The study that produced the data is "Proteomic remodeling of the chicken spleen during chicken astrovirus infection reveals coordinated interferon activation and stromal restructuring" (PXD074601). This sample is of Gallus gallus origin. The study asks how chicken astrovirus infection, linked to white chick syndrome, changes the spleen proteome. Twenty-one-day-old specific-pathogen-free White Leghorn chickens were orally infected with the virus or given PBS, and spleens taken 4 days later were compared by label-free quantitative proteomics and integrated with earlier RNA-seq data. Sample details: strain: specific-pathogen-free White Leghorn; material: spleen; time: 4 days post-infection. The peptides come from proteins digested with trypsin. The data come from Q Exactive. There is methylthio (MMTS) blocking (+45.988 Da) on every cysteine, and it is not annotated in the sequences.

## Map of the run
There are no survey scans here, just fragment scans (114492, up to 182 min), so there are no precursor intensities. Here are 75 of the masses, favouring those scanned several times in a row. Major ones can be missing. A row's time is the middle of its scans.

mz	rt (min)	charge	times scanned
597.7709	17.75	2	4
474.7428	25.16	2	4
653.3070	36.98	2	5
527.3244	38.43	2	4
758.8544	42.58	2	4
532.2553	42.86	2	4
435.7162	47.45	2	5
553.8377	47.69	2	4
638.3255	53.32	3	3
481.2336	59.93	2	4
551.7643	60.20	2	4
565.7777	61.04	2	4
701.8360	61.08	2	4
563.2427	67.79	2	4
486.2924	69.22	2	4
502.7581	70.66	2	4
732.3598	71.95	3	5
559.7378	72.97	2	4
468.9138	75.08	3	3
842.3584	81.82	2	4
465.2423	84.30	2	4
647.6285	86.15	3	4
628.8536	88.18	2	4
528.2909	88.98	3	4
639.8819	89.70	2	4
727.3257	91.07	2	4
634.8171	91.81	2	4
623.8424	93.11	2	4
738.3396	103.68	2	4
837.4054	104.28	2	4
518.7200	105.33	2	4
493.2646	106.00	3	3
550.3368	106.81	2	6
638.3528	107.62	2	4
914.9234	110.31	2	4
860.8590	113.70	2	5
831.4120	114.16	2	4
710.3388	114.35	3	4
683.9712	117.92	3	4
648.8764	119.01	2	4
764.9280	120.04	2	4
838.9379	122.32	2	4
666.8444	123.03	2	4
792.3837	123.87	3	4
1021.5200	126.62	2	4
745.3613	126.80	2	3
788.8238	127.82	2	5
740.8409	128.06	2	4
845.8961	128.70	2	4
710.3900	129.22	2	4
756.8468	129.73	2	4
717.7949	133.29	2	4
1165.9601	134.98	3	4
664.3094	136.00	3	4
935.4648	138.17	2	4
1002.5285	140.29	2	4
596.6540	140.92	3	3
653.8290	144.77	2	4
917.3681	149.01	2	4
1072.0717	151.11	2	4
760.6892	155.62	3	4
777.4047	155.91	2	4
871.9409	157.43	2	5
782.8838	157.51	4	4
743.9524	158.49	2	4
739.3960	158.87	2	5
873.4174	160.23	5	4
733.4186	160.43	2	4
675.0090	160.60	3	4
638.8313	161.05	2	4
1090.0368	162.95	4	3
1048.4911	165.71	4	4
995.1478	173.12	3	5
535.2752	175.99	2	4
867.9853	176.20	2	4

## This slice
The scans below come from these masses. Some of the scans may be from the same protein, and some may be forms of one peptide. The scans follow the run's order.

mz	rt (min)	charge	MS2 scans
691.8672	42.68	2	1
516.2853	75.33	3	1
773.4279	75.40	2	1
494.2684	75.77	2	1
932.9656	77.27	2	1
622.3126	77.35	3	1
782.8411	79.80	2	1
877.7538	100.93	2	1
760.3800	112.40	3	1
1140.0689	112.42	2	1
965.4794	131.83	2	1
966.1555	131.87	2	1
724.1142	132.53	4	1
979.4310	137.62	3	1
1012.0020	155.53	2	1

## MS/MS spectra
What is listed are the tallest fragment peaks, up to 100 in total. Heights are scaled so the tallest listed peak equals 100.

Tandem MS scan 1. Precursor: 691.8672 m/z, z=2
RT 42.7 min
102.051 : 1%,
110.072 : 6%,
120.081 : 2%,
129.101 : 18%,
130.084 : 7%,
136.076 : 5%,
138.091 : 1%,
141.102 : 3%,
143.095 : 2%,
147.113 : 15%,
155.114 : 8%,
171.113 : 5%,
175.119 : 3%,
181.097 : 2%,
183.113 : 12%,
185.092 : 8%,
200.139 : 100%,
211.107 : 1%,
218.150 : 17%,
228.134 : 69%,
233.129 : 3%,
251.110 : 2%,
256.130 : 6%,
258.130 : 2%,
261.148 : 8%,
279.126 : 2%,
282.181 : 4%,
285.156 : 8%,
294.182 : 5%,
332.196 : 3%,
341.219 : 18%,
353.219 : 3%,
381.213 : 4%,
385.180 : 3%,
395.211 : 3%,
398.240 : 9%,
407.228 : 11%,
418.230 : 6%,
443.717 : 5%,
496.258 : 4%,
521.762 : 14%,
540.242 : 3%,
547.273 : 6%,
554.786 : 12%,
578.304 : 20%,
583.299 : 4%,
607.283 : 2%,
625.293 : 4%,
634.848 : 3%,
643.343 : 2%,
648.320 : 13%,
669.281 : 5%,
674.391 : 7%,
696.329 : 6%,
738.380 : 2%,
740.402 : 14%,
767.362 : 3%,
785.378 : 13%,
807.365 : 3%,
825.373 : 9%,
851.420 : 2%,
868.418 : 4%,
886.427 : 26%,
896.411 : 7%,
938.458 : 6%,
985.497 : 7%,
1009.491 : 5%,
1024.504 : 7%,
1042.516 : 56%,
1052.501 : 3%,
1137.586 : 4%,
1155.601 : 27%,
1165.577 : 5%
Fragment matches:
147.113 y1
218.150 y2
418.230 y4
547.273 y5
648.320 y6
785.378 y7
886.427 y8
443.717 y8(2+)
985.497 y9
1042.516 y10
521.762 y10(2+)
1155.601 y11
578.304 y11(2+)
634.848 y12(2+)
228.134 b2
341.219 b3
398.240 b4
1165.577 b11
583.299 b11(2+)
129.101 y1-H2O
130.084 y1-NH3
767.362 y7-H2O
868.418 y8-H2O
1024.504 y10-H2O
1137.586 y11-H2O
211.107 b2-NH3
381.213 b4-NH3
200.139 a2
171.113 int IG
110.072 imm(H)
Proposed peptide: NLIGVTHTEAEAK [very strong, 99%]
From: Cytochrome c (D0VX26)

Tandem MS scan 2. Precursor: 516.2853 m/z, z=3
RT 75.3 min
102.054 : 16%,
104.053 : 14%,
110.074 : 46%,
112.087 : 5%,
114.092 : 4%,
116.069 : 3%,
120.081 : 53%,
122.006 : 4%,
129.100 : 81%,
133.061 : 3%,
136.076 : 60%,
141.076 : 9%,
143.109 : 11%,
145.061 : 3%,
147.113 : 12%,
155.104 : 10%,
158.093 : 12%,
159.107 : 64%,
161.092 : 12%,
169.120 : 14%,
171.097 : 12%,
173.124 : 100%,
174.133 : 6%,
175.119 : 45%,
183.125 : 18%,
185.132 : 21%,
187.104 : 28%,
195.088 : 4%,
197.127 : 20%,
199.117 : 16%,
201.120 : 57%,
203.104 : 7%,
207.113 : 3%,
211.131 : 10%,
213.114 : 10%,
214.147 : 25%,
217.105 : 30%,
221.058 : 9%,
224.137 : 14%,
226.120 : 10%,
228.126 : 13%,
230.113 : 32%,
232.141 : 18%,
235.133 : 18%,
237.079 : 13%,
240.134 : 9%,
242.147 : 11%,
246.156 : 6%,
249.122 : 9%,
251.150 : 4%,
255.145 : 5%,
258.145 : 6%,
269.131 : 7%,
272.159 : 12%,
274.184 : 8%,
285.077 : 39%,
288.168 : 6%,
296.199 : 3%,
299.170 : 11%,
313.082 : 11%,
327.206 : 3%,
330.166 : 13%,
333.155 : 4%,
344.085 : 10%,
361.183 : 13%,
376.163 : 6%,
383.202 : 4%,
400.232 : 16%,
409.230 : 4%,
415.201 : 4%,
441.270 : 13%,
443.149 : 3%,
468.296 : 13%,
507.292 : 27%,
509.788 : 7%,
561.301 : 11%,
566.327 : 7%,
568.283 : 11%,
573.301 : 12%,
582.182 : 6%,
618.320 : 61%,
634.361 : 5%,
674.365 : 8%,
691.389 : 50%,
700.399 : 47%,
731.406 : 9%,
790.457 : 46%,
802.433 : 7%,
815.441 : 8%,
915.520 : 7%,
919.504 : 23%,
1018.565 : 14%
Fragment matches:
175.119 y1
232.141 y2
361.183 y3
561.301 y5
618.320 y6
731.406 y7
802.433 y8
299.170 b6(2+)
815.441 b8
158.093 y1-NH3
211.131 b4-H2O(2+)
102.054 imm(E)
112.087 imm(R-NH3)
120.081 imm(F)
Proposed peptide: VNKPTGFALGSIEGR selected as M+1 [very strong, 99%]
From: Rae1 protein homolog (RAE1, A0A8V0YXB8)

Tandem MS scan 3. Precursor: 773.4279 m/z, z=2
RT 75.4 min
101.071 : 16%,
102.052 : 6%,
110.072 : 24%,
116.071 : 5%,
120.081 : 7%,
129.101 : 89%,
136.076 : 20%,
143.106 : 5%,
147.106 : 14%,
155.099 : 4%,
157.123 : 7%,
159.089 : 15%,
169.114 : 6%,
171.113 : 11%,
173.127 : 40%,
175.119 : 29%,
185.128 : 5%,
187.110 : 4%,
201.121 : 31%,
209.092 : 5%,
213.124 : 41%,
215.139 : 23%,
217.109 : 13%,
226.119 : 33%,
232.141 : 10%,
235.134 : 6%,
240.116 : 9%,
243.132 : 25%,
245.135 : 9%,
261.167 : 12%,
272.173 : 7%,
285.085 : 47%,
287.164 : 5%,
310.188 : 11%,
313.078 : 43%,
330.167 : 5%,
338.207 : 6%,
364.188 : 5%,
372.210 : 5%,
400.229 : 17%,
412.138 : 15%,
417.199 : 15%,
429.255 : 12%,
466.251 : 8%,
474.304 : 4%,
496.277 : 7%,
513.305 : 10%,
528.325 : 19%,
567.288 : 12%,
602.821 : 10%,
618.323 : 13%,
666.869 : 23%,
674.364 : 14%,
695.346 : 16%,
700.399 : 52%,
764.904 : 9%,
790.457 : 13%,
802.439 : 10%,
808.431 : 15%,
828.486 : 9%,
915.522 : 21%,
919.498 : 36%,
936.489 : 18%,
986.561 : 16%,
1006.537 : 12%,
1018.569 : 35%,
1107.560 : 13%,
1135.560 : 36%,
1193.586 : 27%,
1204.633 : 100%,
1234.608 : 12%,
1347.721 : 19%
Fragment matches:
175.119 y1
232.141 y2
618.323 y6
802.439 y8
1006.537 y10
1204.633 y12
602.821 y12(2+)
666.869 y13(2+)
466.251 y9-H2O(2+)
364.188 b7-NH3(2+)
764.904 precursor-NH3(2+)
120.081 imm(F)
Proposed peptide: VNKPTGFALGSIEGR [moderate, 80%]
From: Rae1 protein homolog (RAE1, A0A8V0YXB8), if the peptide is right

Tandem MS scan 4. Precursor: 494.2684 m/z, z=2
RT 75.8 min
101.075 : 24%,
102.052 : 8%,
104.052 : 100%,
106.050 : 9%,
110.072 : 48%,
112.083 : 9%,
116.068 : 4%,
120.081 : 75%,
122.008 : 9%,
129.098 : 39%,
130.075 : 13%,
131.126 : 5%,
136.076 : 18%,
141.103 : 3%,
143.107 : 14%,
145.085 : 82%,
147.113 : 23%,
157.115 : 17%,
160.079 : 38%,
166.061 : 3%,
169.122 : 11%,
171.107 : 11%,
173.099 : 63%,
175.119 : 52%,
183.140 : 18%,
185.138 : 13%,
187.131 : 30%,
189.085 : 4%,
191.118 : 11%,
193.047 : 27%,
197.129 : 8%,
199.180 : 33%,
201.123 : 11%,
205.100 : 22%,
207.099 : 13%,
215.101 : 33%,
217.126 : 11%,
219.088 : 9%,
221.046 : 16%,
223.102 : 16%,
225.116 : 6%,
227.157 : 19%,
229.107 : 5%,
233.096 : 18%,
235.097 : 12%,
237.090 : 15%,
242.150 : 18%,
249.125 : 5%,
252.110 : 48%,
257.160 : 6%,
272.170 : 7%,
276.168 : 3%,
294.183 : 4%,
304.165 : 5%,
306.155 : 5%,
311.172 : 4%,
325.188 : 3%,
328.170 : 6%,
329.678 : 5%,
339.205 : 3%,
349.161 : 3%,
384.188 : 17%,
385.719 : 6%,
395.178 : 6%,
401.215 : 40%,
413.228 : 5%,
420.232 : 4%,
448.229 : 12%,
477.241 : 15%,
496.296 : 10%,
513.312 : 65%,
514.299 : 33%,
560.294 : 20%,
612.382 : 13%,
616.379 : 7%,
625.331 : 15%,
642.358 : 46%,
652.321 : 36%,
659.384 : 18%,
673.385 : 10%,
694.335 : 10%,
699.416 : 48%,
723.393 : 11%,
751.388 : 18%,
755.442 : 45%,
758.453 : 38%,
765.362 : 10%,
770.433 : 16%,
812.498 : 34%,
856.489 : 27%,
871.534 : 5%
Fragment matches:
175.119 y1
304.165 y2
401.215 y3
514.299 y4
642.358 y5
755.442 y6
856.489 y7
233.096 b2
384.188 y3-NH3
625.331 y5-NH3
420.232 y7-NH3(2+)
328.170 b3-H2O
205.100 a2
339.205 int QLP
104.052 imm(M)
Proposed peptide: MTLQLPER [very strong, 99%]
From: Rae1 protein homolog (RAE1, A0A8V0YXB8)

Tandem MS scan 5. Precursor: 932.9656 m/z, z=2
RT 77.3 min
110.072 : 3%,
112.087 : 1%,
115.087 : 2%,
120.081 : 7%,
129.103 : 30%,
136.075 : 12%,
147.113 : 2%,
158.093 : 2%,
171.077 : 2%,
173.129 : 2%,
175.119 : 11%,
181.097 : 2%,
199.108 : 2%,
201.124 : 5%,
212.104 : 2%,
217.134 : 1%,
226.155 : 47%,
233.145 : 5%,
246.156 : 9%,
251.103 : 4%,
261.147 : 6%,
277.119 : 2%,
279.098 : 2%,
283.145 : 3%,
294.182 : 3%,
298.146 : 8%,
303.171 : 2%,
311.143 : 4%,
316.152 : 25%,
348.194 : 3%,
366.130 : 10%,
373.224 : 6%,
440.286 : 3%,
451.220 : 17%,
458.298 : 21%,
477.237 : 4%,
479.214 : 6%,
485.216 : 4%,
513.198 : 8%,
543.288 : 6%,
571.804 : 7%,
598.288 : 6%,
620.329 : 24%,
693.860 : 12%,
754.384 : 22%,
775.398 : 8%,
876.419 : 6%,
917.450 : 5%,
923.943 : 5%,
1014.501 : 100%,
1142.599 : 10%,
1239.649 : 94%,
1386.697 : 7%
Fragment matches:
175.119 y1
246.156 y2
543.288 y5
754.384 y7
917.450 y8
1014.501 y9
1142.599 y10
571.804 y10(2+)
1239.649 y11
620.329 y11(2+)
693.860 y12(2+)
775.398 y13(2+)
876.419 y15(2+)
201.124 b2
316.152 b3
479.214 b4
158.093 y1-NH3
173.129 a2
451.220 a4
212.104 int PN
226.155 int PK
251.103 int DY-CO
279.098 int DY
366.130 int SDY
373.224 int FPK
513.198 int SDYF
112.087 imm(R-NH3)
120.081 imm(F)
136.075 imm(Y)
Proposed peptide: ISDYFPKPYPNPEAAR [very strong, 99%]
From: Cytochrome c (D0VX26)

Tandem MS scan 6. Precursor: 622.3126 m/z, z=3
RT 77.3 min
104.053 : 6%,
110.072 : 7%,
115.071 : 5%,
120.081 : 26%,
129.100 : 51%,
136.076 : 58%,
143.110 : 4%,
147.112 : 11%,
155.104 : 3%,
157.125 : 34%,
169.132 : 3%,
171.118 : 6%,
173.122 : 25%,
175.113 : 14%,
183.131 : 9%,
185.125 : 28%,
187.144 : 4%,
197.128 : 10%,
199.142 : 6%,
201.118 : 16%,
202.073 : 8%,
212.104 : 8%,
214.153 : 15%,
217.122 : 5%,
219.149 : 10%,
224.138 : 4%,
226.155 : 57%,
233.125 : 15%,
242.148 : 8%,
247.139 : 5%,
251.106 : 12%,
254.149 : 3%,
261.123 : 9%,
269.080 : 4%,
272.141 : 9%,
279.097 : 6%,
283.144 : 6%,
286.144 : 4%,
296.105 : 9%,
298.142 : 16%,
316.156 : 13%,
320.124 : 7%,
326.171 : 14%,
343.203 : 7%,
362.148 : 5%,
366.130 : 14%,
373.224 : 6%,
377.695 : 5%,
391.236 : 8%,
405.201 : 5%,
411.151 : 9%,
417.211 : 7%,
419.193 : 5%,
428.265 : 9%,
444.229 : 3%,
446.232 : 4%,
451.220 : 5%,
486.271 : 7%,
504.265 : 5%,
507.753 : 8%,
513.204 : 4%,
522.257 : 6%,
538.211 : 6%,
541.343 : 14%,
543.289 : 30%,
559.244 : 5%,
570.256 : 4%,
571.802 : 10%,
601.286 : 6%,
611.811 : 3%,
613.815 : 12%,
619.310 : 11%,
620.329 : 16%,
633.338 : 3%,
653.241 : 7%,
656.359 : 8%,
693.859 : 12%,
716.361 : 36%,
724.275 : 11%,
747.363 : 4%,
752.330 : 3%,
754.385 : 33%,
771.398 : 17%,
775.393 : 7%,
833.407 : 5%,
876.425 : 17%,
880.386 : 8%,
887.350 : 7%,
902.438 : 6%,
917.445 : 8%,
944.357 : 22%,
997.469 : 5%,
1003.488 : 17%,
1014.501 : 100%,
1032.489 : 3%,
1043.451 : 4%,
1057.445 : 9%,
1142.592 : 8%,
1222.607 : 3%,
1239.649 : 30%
Same neutral mass as scan 5, in a different charge state and at about the same time. Recurring here: scan 5's y9, y10, y10(2+), y11, y11(2+), y12(2+), y13(2+) and y15(2+).
Fragment matches:
446.232 y4
543.289 y5
754.385 y7
377.695 y7(2+)
917.445 y8
1014.501 y9
507.753 y9(2+)
1142.592 y10
571.802 y10(2+)
1239.649 y11
620.329 y11(2+)
693.859 y12(2+)
775.393 y13(2+)
876.425 y15(2+)
997.469 y9-NH3
611.811 y11-NH3(2+)
298.142 b3-H2O
417.211 b7-H2O(2+)
366.130 int SDY
373.224 int FPK
486.271 int PKPY
120.081 imm(F)
136.076 imm(Y)
Proposed peptide: ISDYFPKPYPNPEAAR [very strong, 99%]
From: Cytochrome c (D0VX26)
Probable co-eluting peptide: ALLGYADNQCK (2+), giving y1 147.112, y4 538.211, y5 653.241, y6 724.275, y8 944.357, y9 1057.445

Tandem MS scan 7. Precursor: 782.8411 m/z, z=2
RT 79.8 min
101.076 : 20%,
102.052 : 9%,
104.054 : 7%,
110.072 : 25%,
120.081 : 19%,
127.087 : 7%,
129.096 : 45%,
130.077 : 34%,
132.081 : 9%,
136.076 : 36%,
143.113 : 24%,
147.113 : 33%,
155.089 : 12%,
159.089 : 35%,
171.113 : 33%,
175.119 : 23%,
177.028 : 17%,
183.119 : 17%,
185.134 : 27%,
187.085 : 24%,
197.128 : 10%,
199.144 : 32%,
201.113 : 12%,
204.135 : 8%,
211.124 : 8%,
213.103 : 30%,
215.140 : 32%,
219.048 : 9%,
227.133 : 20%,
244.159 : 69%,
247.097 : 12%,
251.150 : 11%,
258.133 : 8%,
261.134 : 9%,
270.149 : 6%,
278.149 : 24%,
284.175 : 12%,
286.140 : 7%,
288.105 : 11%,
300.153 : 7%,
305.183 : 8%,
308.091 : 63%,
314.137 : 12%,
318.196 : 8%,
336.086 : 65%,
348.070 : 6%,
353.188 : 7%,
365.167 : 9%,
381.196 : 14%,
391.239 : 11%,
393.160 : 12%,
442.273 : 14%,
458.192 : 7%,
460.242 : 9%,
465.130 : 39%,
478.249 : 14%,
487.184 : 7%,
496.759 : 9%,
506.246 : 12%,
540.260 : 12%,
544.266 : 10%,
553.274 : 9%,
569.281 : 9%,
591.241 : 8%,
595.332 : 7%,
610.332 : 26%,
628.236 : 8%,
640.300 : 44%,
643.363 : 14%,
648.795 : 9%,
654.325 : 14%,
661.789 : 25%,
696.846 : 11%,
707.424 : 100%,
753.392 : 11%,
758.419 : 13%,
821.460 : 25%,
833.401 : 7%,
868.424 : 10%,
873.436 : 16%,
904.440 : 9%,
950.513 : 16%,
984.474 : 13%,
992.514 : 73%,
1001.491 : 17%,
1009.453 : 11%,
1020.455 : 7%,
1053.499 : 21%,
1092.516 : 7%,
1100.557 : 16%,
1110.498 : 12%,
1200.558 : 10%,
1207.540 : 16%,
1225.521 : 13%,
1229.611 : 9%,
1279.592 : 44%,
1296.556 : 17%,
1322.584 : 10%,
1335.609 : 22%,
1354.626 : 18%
Fragment matches:
147.113 y1
758.419 y7
873.436 y8
1001.491 y9
1100.557 y10
1229.611 y11
336.086 b2
465.130 b3
984.474 y9-NH3
308.091 a2
159.089 imm(W)
Proposed peptide: CWEVQDN(deam)GQTIPK [moderate, 65%]
From: Rae1 protein homolog (RAE1, A0A8V0YXB8), if the peptide is right

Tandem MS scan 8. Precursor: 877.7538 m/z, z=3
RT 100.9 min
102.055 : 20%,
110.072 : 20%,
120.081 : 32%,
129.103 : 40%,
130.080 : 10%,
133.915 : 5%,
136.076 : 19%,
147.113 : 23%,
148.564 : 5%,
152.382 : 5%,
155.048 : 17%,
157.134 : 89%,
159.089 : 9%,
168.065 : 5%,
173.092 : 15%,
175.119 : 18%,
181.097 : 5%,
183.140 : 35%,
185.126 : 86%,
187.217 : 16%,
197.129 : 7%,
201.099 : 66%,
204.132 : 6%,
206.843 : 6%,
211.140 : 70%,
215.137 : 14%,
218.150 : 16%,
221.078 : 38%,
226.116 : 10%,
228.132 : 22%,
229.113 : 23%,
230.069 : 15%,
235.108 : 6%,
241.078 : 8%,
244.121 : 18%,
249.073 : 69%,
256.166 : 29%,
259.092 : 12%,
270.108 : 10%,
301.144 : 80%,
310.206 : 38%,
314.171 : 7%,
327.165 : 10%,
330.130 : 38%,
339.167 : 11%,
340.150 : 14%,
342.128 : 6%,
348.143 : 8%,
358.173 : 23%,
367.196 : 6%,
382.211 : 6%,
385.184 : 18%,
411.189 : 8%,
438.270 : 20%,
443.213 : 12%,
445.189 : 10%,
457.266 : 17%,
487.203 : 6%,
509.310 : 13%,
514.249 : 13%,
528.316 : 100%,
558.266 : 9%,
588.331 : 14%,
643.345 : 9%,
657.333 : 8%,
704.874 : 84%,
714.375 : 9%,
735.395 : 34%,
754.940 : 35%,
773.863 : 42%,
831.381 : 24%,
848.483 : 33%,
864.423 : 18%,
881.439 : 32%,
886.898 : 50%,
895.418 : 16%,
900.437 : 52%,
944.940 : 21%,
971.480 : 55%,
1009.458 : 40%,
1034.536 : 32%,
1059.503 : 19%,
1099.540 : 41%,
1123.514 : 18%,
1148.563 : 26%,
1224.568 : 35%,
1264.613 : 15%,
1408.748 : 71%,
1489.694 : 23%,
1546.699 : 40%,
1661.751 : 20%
Fragment matches:
147.113 y1
204.132 y2
588.331 y5
735.395 y6
848.483 y7
1034.536 y9
1489.694 y13
773.863 y14(2+)
1661.751 y15
831.381 y15(2+)
895.418 y16(2+)
944.940 y17(2+)
1009.458 y18(2+)
1123.514 y20(2+)
185.126 b2
256.166 b3
514.249 b5
129.103 y1-H2O
886.898 y16-NH3(2+)
367.196 b4-H2O
157.134 a2
270.108 int DGP
314.171 int LAE
330.130 int AEE
342.128 int PDE
443.213 int LAEE
487.203 int EEVE
102.055 imm(E)
120.081 imm(F)
Proposed peptide: ALAEEVEVQDGPDENGELFMRPGK selected as M+1 [very strong, 99%]
From: Cytochrome c (D0VX26)

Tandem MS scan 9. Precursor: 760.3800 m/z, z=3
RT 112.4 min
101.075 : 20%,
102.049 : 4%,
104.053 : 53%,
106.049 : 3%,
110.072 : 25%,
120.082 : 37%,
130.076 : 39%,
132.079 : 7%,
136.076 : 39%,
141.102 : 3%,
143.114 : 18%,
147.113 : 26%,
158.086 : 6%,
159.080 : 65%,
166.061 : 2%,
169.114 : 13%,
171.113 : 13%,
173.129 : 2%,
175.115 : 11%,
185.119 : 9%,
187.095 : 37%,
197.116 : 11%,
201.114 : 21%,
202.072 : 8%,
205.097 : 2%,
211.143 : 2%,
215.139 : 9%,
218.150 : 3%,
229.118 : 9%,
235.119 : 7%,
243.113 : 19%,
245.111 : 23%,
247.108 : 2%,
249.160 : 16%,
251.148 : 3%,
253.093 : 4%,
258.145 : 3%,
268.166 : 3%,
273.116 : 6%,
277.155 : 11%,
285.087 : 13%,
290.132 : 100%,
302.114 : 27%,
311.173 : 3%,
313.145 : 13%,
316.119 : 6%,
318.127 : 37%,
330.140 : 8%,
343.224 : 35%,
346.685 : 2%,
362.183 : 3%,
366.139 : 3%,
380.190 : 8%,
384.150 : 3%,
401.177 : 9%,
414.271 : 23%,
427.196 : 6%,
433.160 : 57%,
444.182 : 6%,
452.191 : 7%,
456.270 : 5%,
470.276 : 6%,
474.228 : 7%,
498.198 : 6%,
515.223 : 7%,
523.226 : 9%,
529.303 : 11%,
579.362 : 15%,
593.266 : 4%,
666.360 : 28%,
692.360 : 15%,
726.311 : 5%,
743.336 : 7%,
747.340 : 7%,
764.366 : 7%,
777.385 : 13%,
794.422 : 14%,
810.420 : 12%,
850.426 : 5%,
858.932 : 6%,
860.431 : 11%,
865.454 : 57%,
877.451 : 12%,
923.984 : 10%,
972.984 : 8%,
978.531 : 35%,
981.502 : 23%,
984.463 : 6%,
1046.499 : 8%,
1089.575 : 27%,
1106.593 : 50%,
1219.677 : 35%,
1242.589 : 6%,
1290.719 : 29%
Fragment matches:
147.113 y1
414.271 y4
529.303 y5
666.360 y6
794.422 y7
865.454 y8
978.531 y9
1106.593 y10
1219.677 y11
1290.719 y12
810.420 y15(2+)
923.984 y17(2+)
981.502 y18(2+)
318.127 b2
433.160 b3
777.385 y7-NH3
1089.575 y10-NH3
858.932 y16-NH3(2+)
972.984 y18-NH3(2+)
290.132 a2
229.118 int DL
253.093 int HD
268.166 int APV
302.114 int WD
330.140 int SNQ
401.177 int SNQA
444.182 int NSNQ
452.191 int AQHD
104.053 imm(M)
110.072 imm(H)
Proposed peptide: MWDLNSNQAIQIAQHDAPVK [very strong, 99%]
From: Rae1 protein homolog (RAE1, A0A8V0YXB8)

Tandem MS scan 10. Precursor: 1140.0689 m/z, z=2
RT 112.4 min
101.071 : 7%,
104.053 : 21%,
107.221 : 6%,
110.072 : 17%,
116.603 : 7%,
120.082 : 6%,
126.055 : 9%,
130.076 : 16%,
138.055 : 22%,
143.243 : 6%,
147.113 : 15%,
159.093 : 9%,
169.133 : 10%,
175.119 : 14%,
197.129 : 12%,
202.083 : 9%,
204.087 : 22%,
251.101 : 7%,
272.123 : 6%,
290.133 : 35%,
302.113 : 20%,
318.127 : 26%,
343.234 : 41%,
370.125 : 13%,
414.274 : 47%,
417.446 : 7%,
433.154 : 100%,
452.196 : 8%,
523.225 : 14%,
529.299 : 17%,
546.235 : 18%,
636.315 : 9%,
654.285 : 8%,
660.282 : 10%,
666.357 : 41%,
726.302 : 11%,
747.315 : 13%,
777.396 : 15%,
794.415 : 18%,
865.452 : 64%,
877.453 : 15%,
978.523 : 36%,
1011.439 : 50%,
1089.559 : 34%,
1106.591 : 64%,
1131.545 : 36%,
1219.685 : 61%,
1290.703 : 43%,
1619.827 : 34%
The same neutral mass as scan 9, in a different charge state and at about the same time. Recurring here: scan 9's y5, y6, y7, y8, y9, y10, y11 and y12.
Fragment matches:
147.113 y1
343.234 y3
414.274 y4
529.299 y5
666.357 y6
794.415 y7
865.452 y8
978.523 y9
1106.591 y10
1219.685 y11
1290.703 y12
1619.827 y15
318.127 b2
433.154 b3
546.235 b4
660.282 b5
747.315 b6
777.396 y7-NH3
1089.559 y10-NH3
290.133 a2
1131.545 precursor-NH3(2+)
169.133 int PV-CO
197.129 int PV
202.083 int NS
302.113 int WD
101.071 imm(Q)
104.053 imm(M)
110.072 imm(H)
159.093 imm(W)
Proposed peptide: MWDLNSNQAIQIAQHDAPVK [very strong, 99%]
From: Rae1 protein homolog (RAE1, A0A8V0YXB8)

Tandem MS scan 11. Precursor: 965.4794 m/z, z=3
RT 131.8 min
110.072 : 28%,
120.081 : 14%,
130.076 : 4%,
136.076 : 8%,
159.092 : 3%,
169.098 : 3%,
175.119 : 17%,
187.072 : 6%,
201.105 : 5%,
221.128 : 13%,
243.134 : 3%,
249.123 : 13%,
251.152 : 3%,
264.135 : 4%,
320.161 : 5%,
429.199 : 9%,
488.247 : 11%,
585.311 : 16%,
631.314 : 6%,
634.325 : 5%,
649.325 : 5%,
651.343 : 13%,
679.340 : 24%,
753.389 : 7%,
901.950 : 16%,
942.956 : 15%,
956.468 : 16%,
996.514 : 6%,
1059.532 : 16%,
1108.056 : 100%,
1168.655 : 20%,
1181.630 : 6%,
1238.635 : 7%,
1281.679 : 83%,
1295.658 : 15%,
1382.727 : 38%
Fragment matches:
175.119 y1
585.311 y5
1181.630 y11
1238.635 y12
1295.658 y13
901.950 y17(2+)
1059.532 y20(2+)
1108.056 y21(2+)
187.072 b2
429.199 b4
679.340 b6
651.343 a6
169.098 int PA
243.134 int EL
251.152 int LH
110.072 imm(H)
120.081 imm(F)
159.092 imm(W)
Proposed peptide: GELELHPPAFPWSHGGPLSALDHSSVR selected as M+1 [strong, 90%]
From: Cytochrome c (D0VX26)

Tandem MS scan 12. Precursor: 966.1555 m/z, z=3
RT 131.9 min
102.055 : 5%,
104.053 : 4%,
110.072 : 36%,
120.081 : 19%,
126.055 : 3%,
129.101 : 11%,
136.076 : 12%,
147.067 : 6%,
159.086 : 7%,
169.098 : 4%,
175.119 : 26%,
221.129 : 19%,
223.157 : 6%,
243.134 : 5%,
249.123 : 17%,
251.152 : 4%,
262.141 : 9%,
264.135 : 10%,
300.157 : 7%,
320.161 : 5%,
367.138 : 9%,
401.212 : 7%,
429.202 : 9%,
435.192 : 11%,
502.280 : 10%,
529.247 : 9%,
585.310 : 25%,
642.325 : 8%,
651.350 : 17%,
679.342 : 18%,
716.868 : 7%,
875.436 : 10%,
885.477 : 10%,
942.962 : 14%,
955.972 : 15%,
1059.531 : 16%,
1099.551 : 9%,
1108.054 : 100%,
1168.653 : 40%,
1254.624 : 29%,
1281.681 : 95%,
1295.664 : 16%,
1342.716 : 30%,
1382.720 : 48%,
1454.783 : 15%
Fragment matches:
175.119 y1
585.310 y5
1295.664 y13
716.868 y14(2+)
1059.531 y20(2+)
1108.054 y21(2+)
300.157 b3
429.202 b4
679.342 b6
1099.551 y21-NH3(2+)
651.350 a6
102.055 imm(E)
110.072 imm(H)
120.081 imm(F)
Proposed peptide: GELELHPPAFPWSHGGPLSALDHSSVR selected as M+3 [strong, 90%]
From: Cytochrome c (D0VX26)

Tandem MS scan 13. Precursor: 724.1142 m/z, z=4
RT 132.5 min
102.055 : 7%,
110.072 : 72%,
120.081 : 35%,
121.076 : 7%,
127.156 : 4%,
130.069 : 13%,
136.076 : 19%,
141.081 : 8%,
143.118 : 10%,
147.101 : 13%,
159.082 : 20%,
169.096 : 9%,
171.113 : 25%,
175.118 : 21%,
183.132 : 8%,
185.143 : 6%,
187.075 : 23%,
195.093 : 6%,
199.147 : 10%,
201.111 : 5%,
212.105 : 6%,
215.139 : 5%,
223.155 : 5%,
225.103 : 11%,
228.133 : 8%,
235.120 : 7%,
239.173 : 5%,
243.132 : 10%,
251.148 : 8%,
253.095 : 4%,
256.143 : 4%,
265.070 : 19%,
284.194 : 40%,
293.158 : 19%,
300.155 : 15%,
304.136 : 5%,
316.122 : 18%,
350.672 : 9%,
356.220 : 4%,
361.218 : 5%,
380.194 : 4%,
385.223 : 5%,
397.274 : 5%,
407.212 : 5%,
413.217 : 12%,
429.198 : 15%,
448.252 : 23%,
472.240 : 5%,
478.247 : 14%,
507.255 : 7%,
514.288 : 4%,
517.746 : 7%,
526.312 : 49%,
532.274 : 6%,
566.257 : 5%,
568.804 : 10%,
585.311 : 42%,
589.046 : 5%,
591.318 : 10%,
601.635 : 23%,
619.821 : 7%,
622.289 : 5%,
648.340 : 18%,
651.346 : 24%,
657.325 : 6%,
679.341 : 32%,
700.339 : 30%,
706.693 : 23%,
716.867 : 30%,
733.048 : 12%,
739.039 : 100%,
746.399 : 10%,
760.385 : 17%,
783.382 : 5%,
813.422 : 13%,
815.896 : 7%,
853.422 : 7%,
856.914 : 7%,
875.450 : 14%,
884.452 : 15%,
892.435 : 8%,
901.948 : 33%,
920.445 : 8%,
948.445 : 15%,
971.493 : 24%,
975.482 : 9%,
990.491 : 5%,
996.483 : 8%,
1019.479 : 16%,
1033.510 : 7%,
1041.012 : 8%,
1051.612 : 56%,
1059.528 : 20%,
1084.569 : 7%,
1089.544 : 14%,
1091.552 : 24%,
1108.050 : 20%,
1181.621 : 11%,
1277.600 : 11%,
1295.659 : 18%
Fragment matches:
175.118 y1
361.218 y3
448.252 y4
585.311 y5
293.158 y5(2+)
700.339 y6
350.672 y6(2+)
813.422 y7
407.212 y7(2+)
884.452 y8
971.493 y9
1084.569 y10
1181.621 y11
591.318 y11(2+)
619.821 y12(2+)
1295.659 y13
648.340 y13(2+)
716.867 y14(2+)
478.247 y14(3+)
760.385 y15(2+)
507.255 y15(3+)
853.422 y16(2+)
901.948 y17(2+)
601.635 y17(3+)
975.482 y18(2+)
1059.528 y20(2+)
706.693 y20(3+)
1108.050 y21(2+)
739.039 y21(3+)
187.075 b2
300.155 b3
429.198 b4
679.341 b6
1091.552 b10
856.914 b16(2+)
1041.012 b20(2+)
996.483 b19-H2O(2+)
651.346 a6
169.096 int PA
215.139 int EL-CO
223.155 int LH-CO
235.120 int HP
243.132 int EL
251.148 int LH
253.095 int DH
356.220 int LEL
380.194 int ELH
413.217 int PPAF
102.055 imm(E)
110.072 imm(H)
120.081 imm(F)
Proposed peptide: GELELHPPAFPWSHGGPLSALDHSSVR [very strong, 99%]
From: Cytochrome c (D0VX26)

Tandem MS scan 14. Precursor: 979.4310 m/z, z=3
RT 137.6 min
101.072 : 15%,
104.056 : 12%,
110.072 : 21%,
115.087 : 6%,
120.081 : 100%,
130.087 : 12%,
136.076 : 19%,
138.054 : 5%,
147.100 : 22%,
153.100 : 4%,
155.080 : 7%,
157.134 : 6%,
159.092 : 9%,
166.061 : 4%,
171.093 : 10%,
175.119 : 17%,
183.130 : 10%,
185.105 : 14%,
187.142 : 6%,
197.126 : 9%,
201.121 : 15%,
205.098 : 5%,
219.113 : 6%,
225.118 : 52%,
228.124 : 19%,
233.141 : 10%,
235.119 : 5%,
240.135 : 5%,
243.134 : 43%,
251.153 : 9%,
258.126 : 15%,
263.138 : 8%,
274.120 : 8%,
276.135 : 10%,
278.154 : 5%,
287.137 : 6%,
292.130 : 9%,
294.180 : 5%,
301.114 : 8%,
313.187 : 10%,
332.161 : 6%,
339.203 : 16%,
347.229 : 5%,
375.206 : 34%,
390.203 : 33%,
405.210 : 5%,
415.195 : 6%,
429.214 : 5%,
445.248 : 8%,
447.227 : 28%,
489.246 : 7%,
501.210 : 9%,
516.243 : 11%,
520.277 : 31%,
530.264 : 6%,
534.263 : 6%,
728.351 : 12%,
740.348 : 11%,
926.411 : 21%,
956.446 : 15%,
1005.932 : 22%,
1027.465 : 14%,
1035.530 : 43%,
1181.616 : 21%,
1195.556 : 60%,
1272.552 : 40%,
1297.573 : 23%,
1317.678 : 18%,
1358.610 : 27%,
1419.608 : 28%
Fragment matches:
278.154 y2
375.206 y3
489.246 y4
740.348 y6
1027.465 y9
1272.552 y12
1419.608 y13
1005.932 y20(2+)
243.134 b2
390.203 b3
447.227 b4
534.263 b5
926.411 b9
130.087 y1-NH3
429.214 b4-H2O
516.243 b5-H2O
205.098 int FG
274.120 int FGS-H2O
292.130 int FGS
301.114 int ADN
405.210 int LFGS
104.056 imm(M)
110.072 imm(H)
120.081 imm(F)
Proposed peptide: (ac)-SLFGSTSGFGTGGTSMFGSTTADNHNPMK [strong, 90%]
From: Rae1 protein homolog (RAE1, A0A8V0YXB8)

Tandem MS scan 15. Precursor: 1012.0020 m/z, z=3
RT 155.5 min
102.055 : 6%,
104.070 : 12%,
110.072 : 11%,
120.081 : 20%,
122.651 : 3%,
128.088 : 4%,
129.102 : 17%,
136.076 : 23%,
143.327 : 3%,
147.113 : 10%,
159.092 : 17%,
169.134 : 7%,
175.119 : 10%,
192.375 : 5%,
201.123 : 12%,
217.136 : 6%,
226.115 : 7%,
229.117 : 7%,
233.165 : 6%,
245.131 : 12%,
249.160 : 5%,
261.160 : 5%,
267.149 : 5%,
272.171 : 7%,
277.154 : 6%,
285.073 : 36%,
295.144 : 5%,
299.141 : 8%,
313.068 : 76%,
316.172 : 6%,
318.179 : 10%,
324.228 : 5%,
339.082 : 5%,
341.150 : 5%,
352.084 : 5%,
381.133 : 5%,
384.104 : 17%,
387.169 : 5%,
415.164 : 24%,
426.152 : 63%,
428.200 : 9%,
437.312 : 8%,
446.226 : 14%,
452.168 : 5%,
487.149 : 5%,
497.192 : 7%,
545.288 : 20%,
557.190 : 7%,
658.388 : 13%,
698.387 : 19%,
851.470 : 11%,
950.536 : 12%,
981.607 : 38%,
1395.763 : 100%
Fragment matches: none made
Proposed peptide: unidentified

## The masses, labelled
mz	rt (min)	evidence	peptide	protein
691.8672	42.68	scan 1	NLIGVTHTEAEAK	Cytochrome c (D0VX26)
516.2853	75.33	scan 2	VNKPTGFALGSIEGR selected as M+1	RAE1
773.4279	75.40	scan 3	VNKPTGFALGSIEGR (uncertain)	RAE1, if the peptide is right
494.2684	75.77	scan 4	MTLQLPER	RAE1
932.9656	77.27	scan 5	ISDYFPKPYPNPEAAR	Cytochrome c (D0VX26)
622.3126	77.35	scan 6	ISDYFPKPYPNPEAAR	Cytochrome c (D0VX26)
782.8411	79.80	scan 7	CWEVQDN(deam)GQTIPK (uncertain)	RAE1, if the peptide is right
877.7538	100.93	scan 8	ALAEEVEVQDGPDENGELFMRPGK selected as M+1	Cytochrome c (D0VX26)
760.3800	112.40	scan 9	MWDLNSNQAIQIAQHDAPVK	RAE1
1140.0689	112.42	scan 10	MWDLNSNQAIQIAQHDAPVK	RAE1
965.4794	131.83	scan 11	GELELHPPAFPWSHGGPLSALDHSSVR selected as M+1	Cytochrome c (D0VX26)
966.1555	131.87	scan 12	GELELHPPAFPWSHGGPLSALDHSSVR selected as M+3	Cytochrome c (D0VX26)
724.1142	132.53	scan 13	GELELHPPAFPWSHGGPLSALDHSSVR	Cytochrome c (D0VX26)
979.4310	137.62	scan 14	(ac)-SLFGSTSGFGTGGTSMFGSTTADNHNPMK	RAE1
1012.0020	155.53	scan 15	unassigned	-

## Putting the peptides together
- Scans 1, 5, 6, 8, 11, 12 and 13: 4 peptides of Cytochrome c (D0VX26). These scans cover residues 1-27 and 50-102 of its 241 residues.
- Scans 2, 4, 9, 10 and 14: 4 peptides of Rae1 protein homolog (RAE1, A0A8V0YXB8). These scans cover residues 63-91, 173-192, 226-233 and 286-300 of its 429 residues. Scans 3 and 7 may belong here too.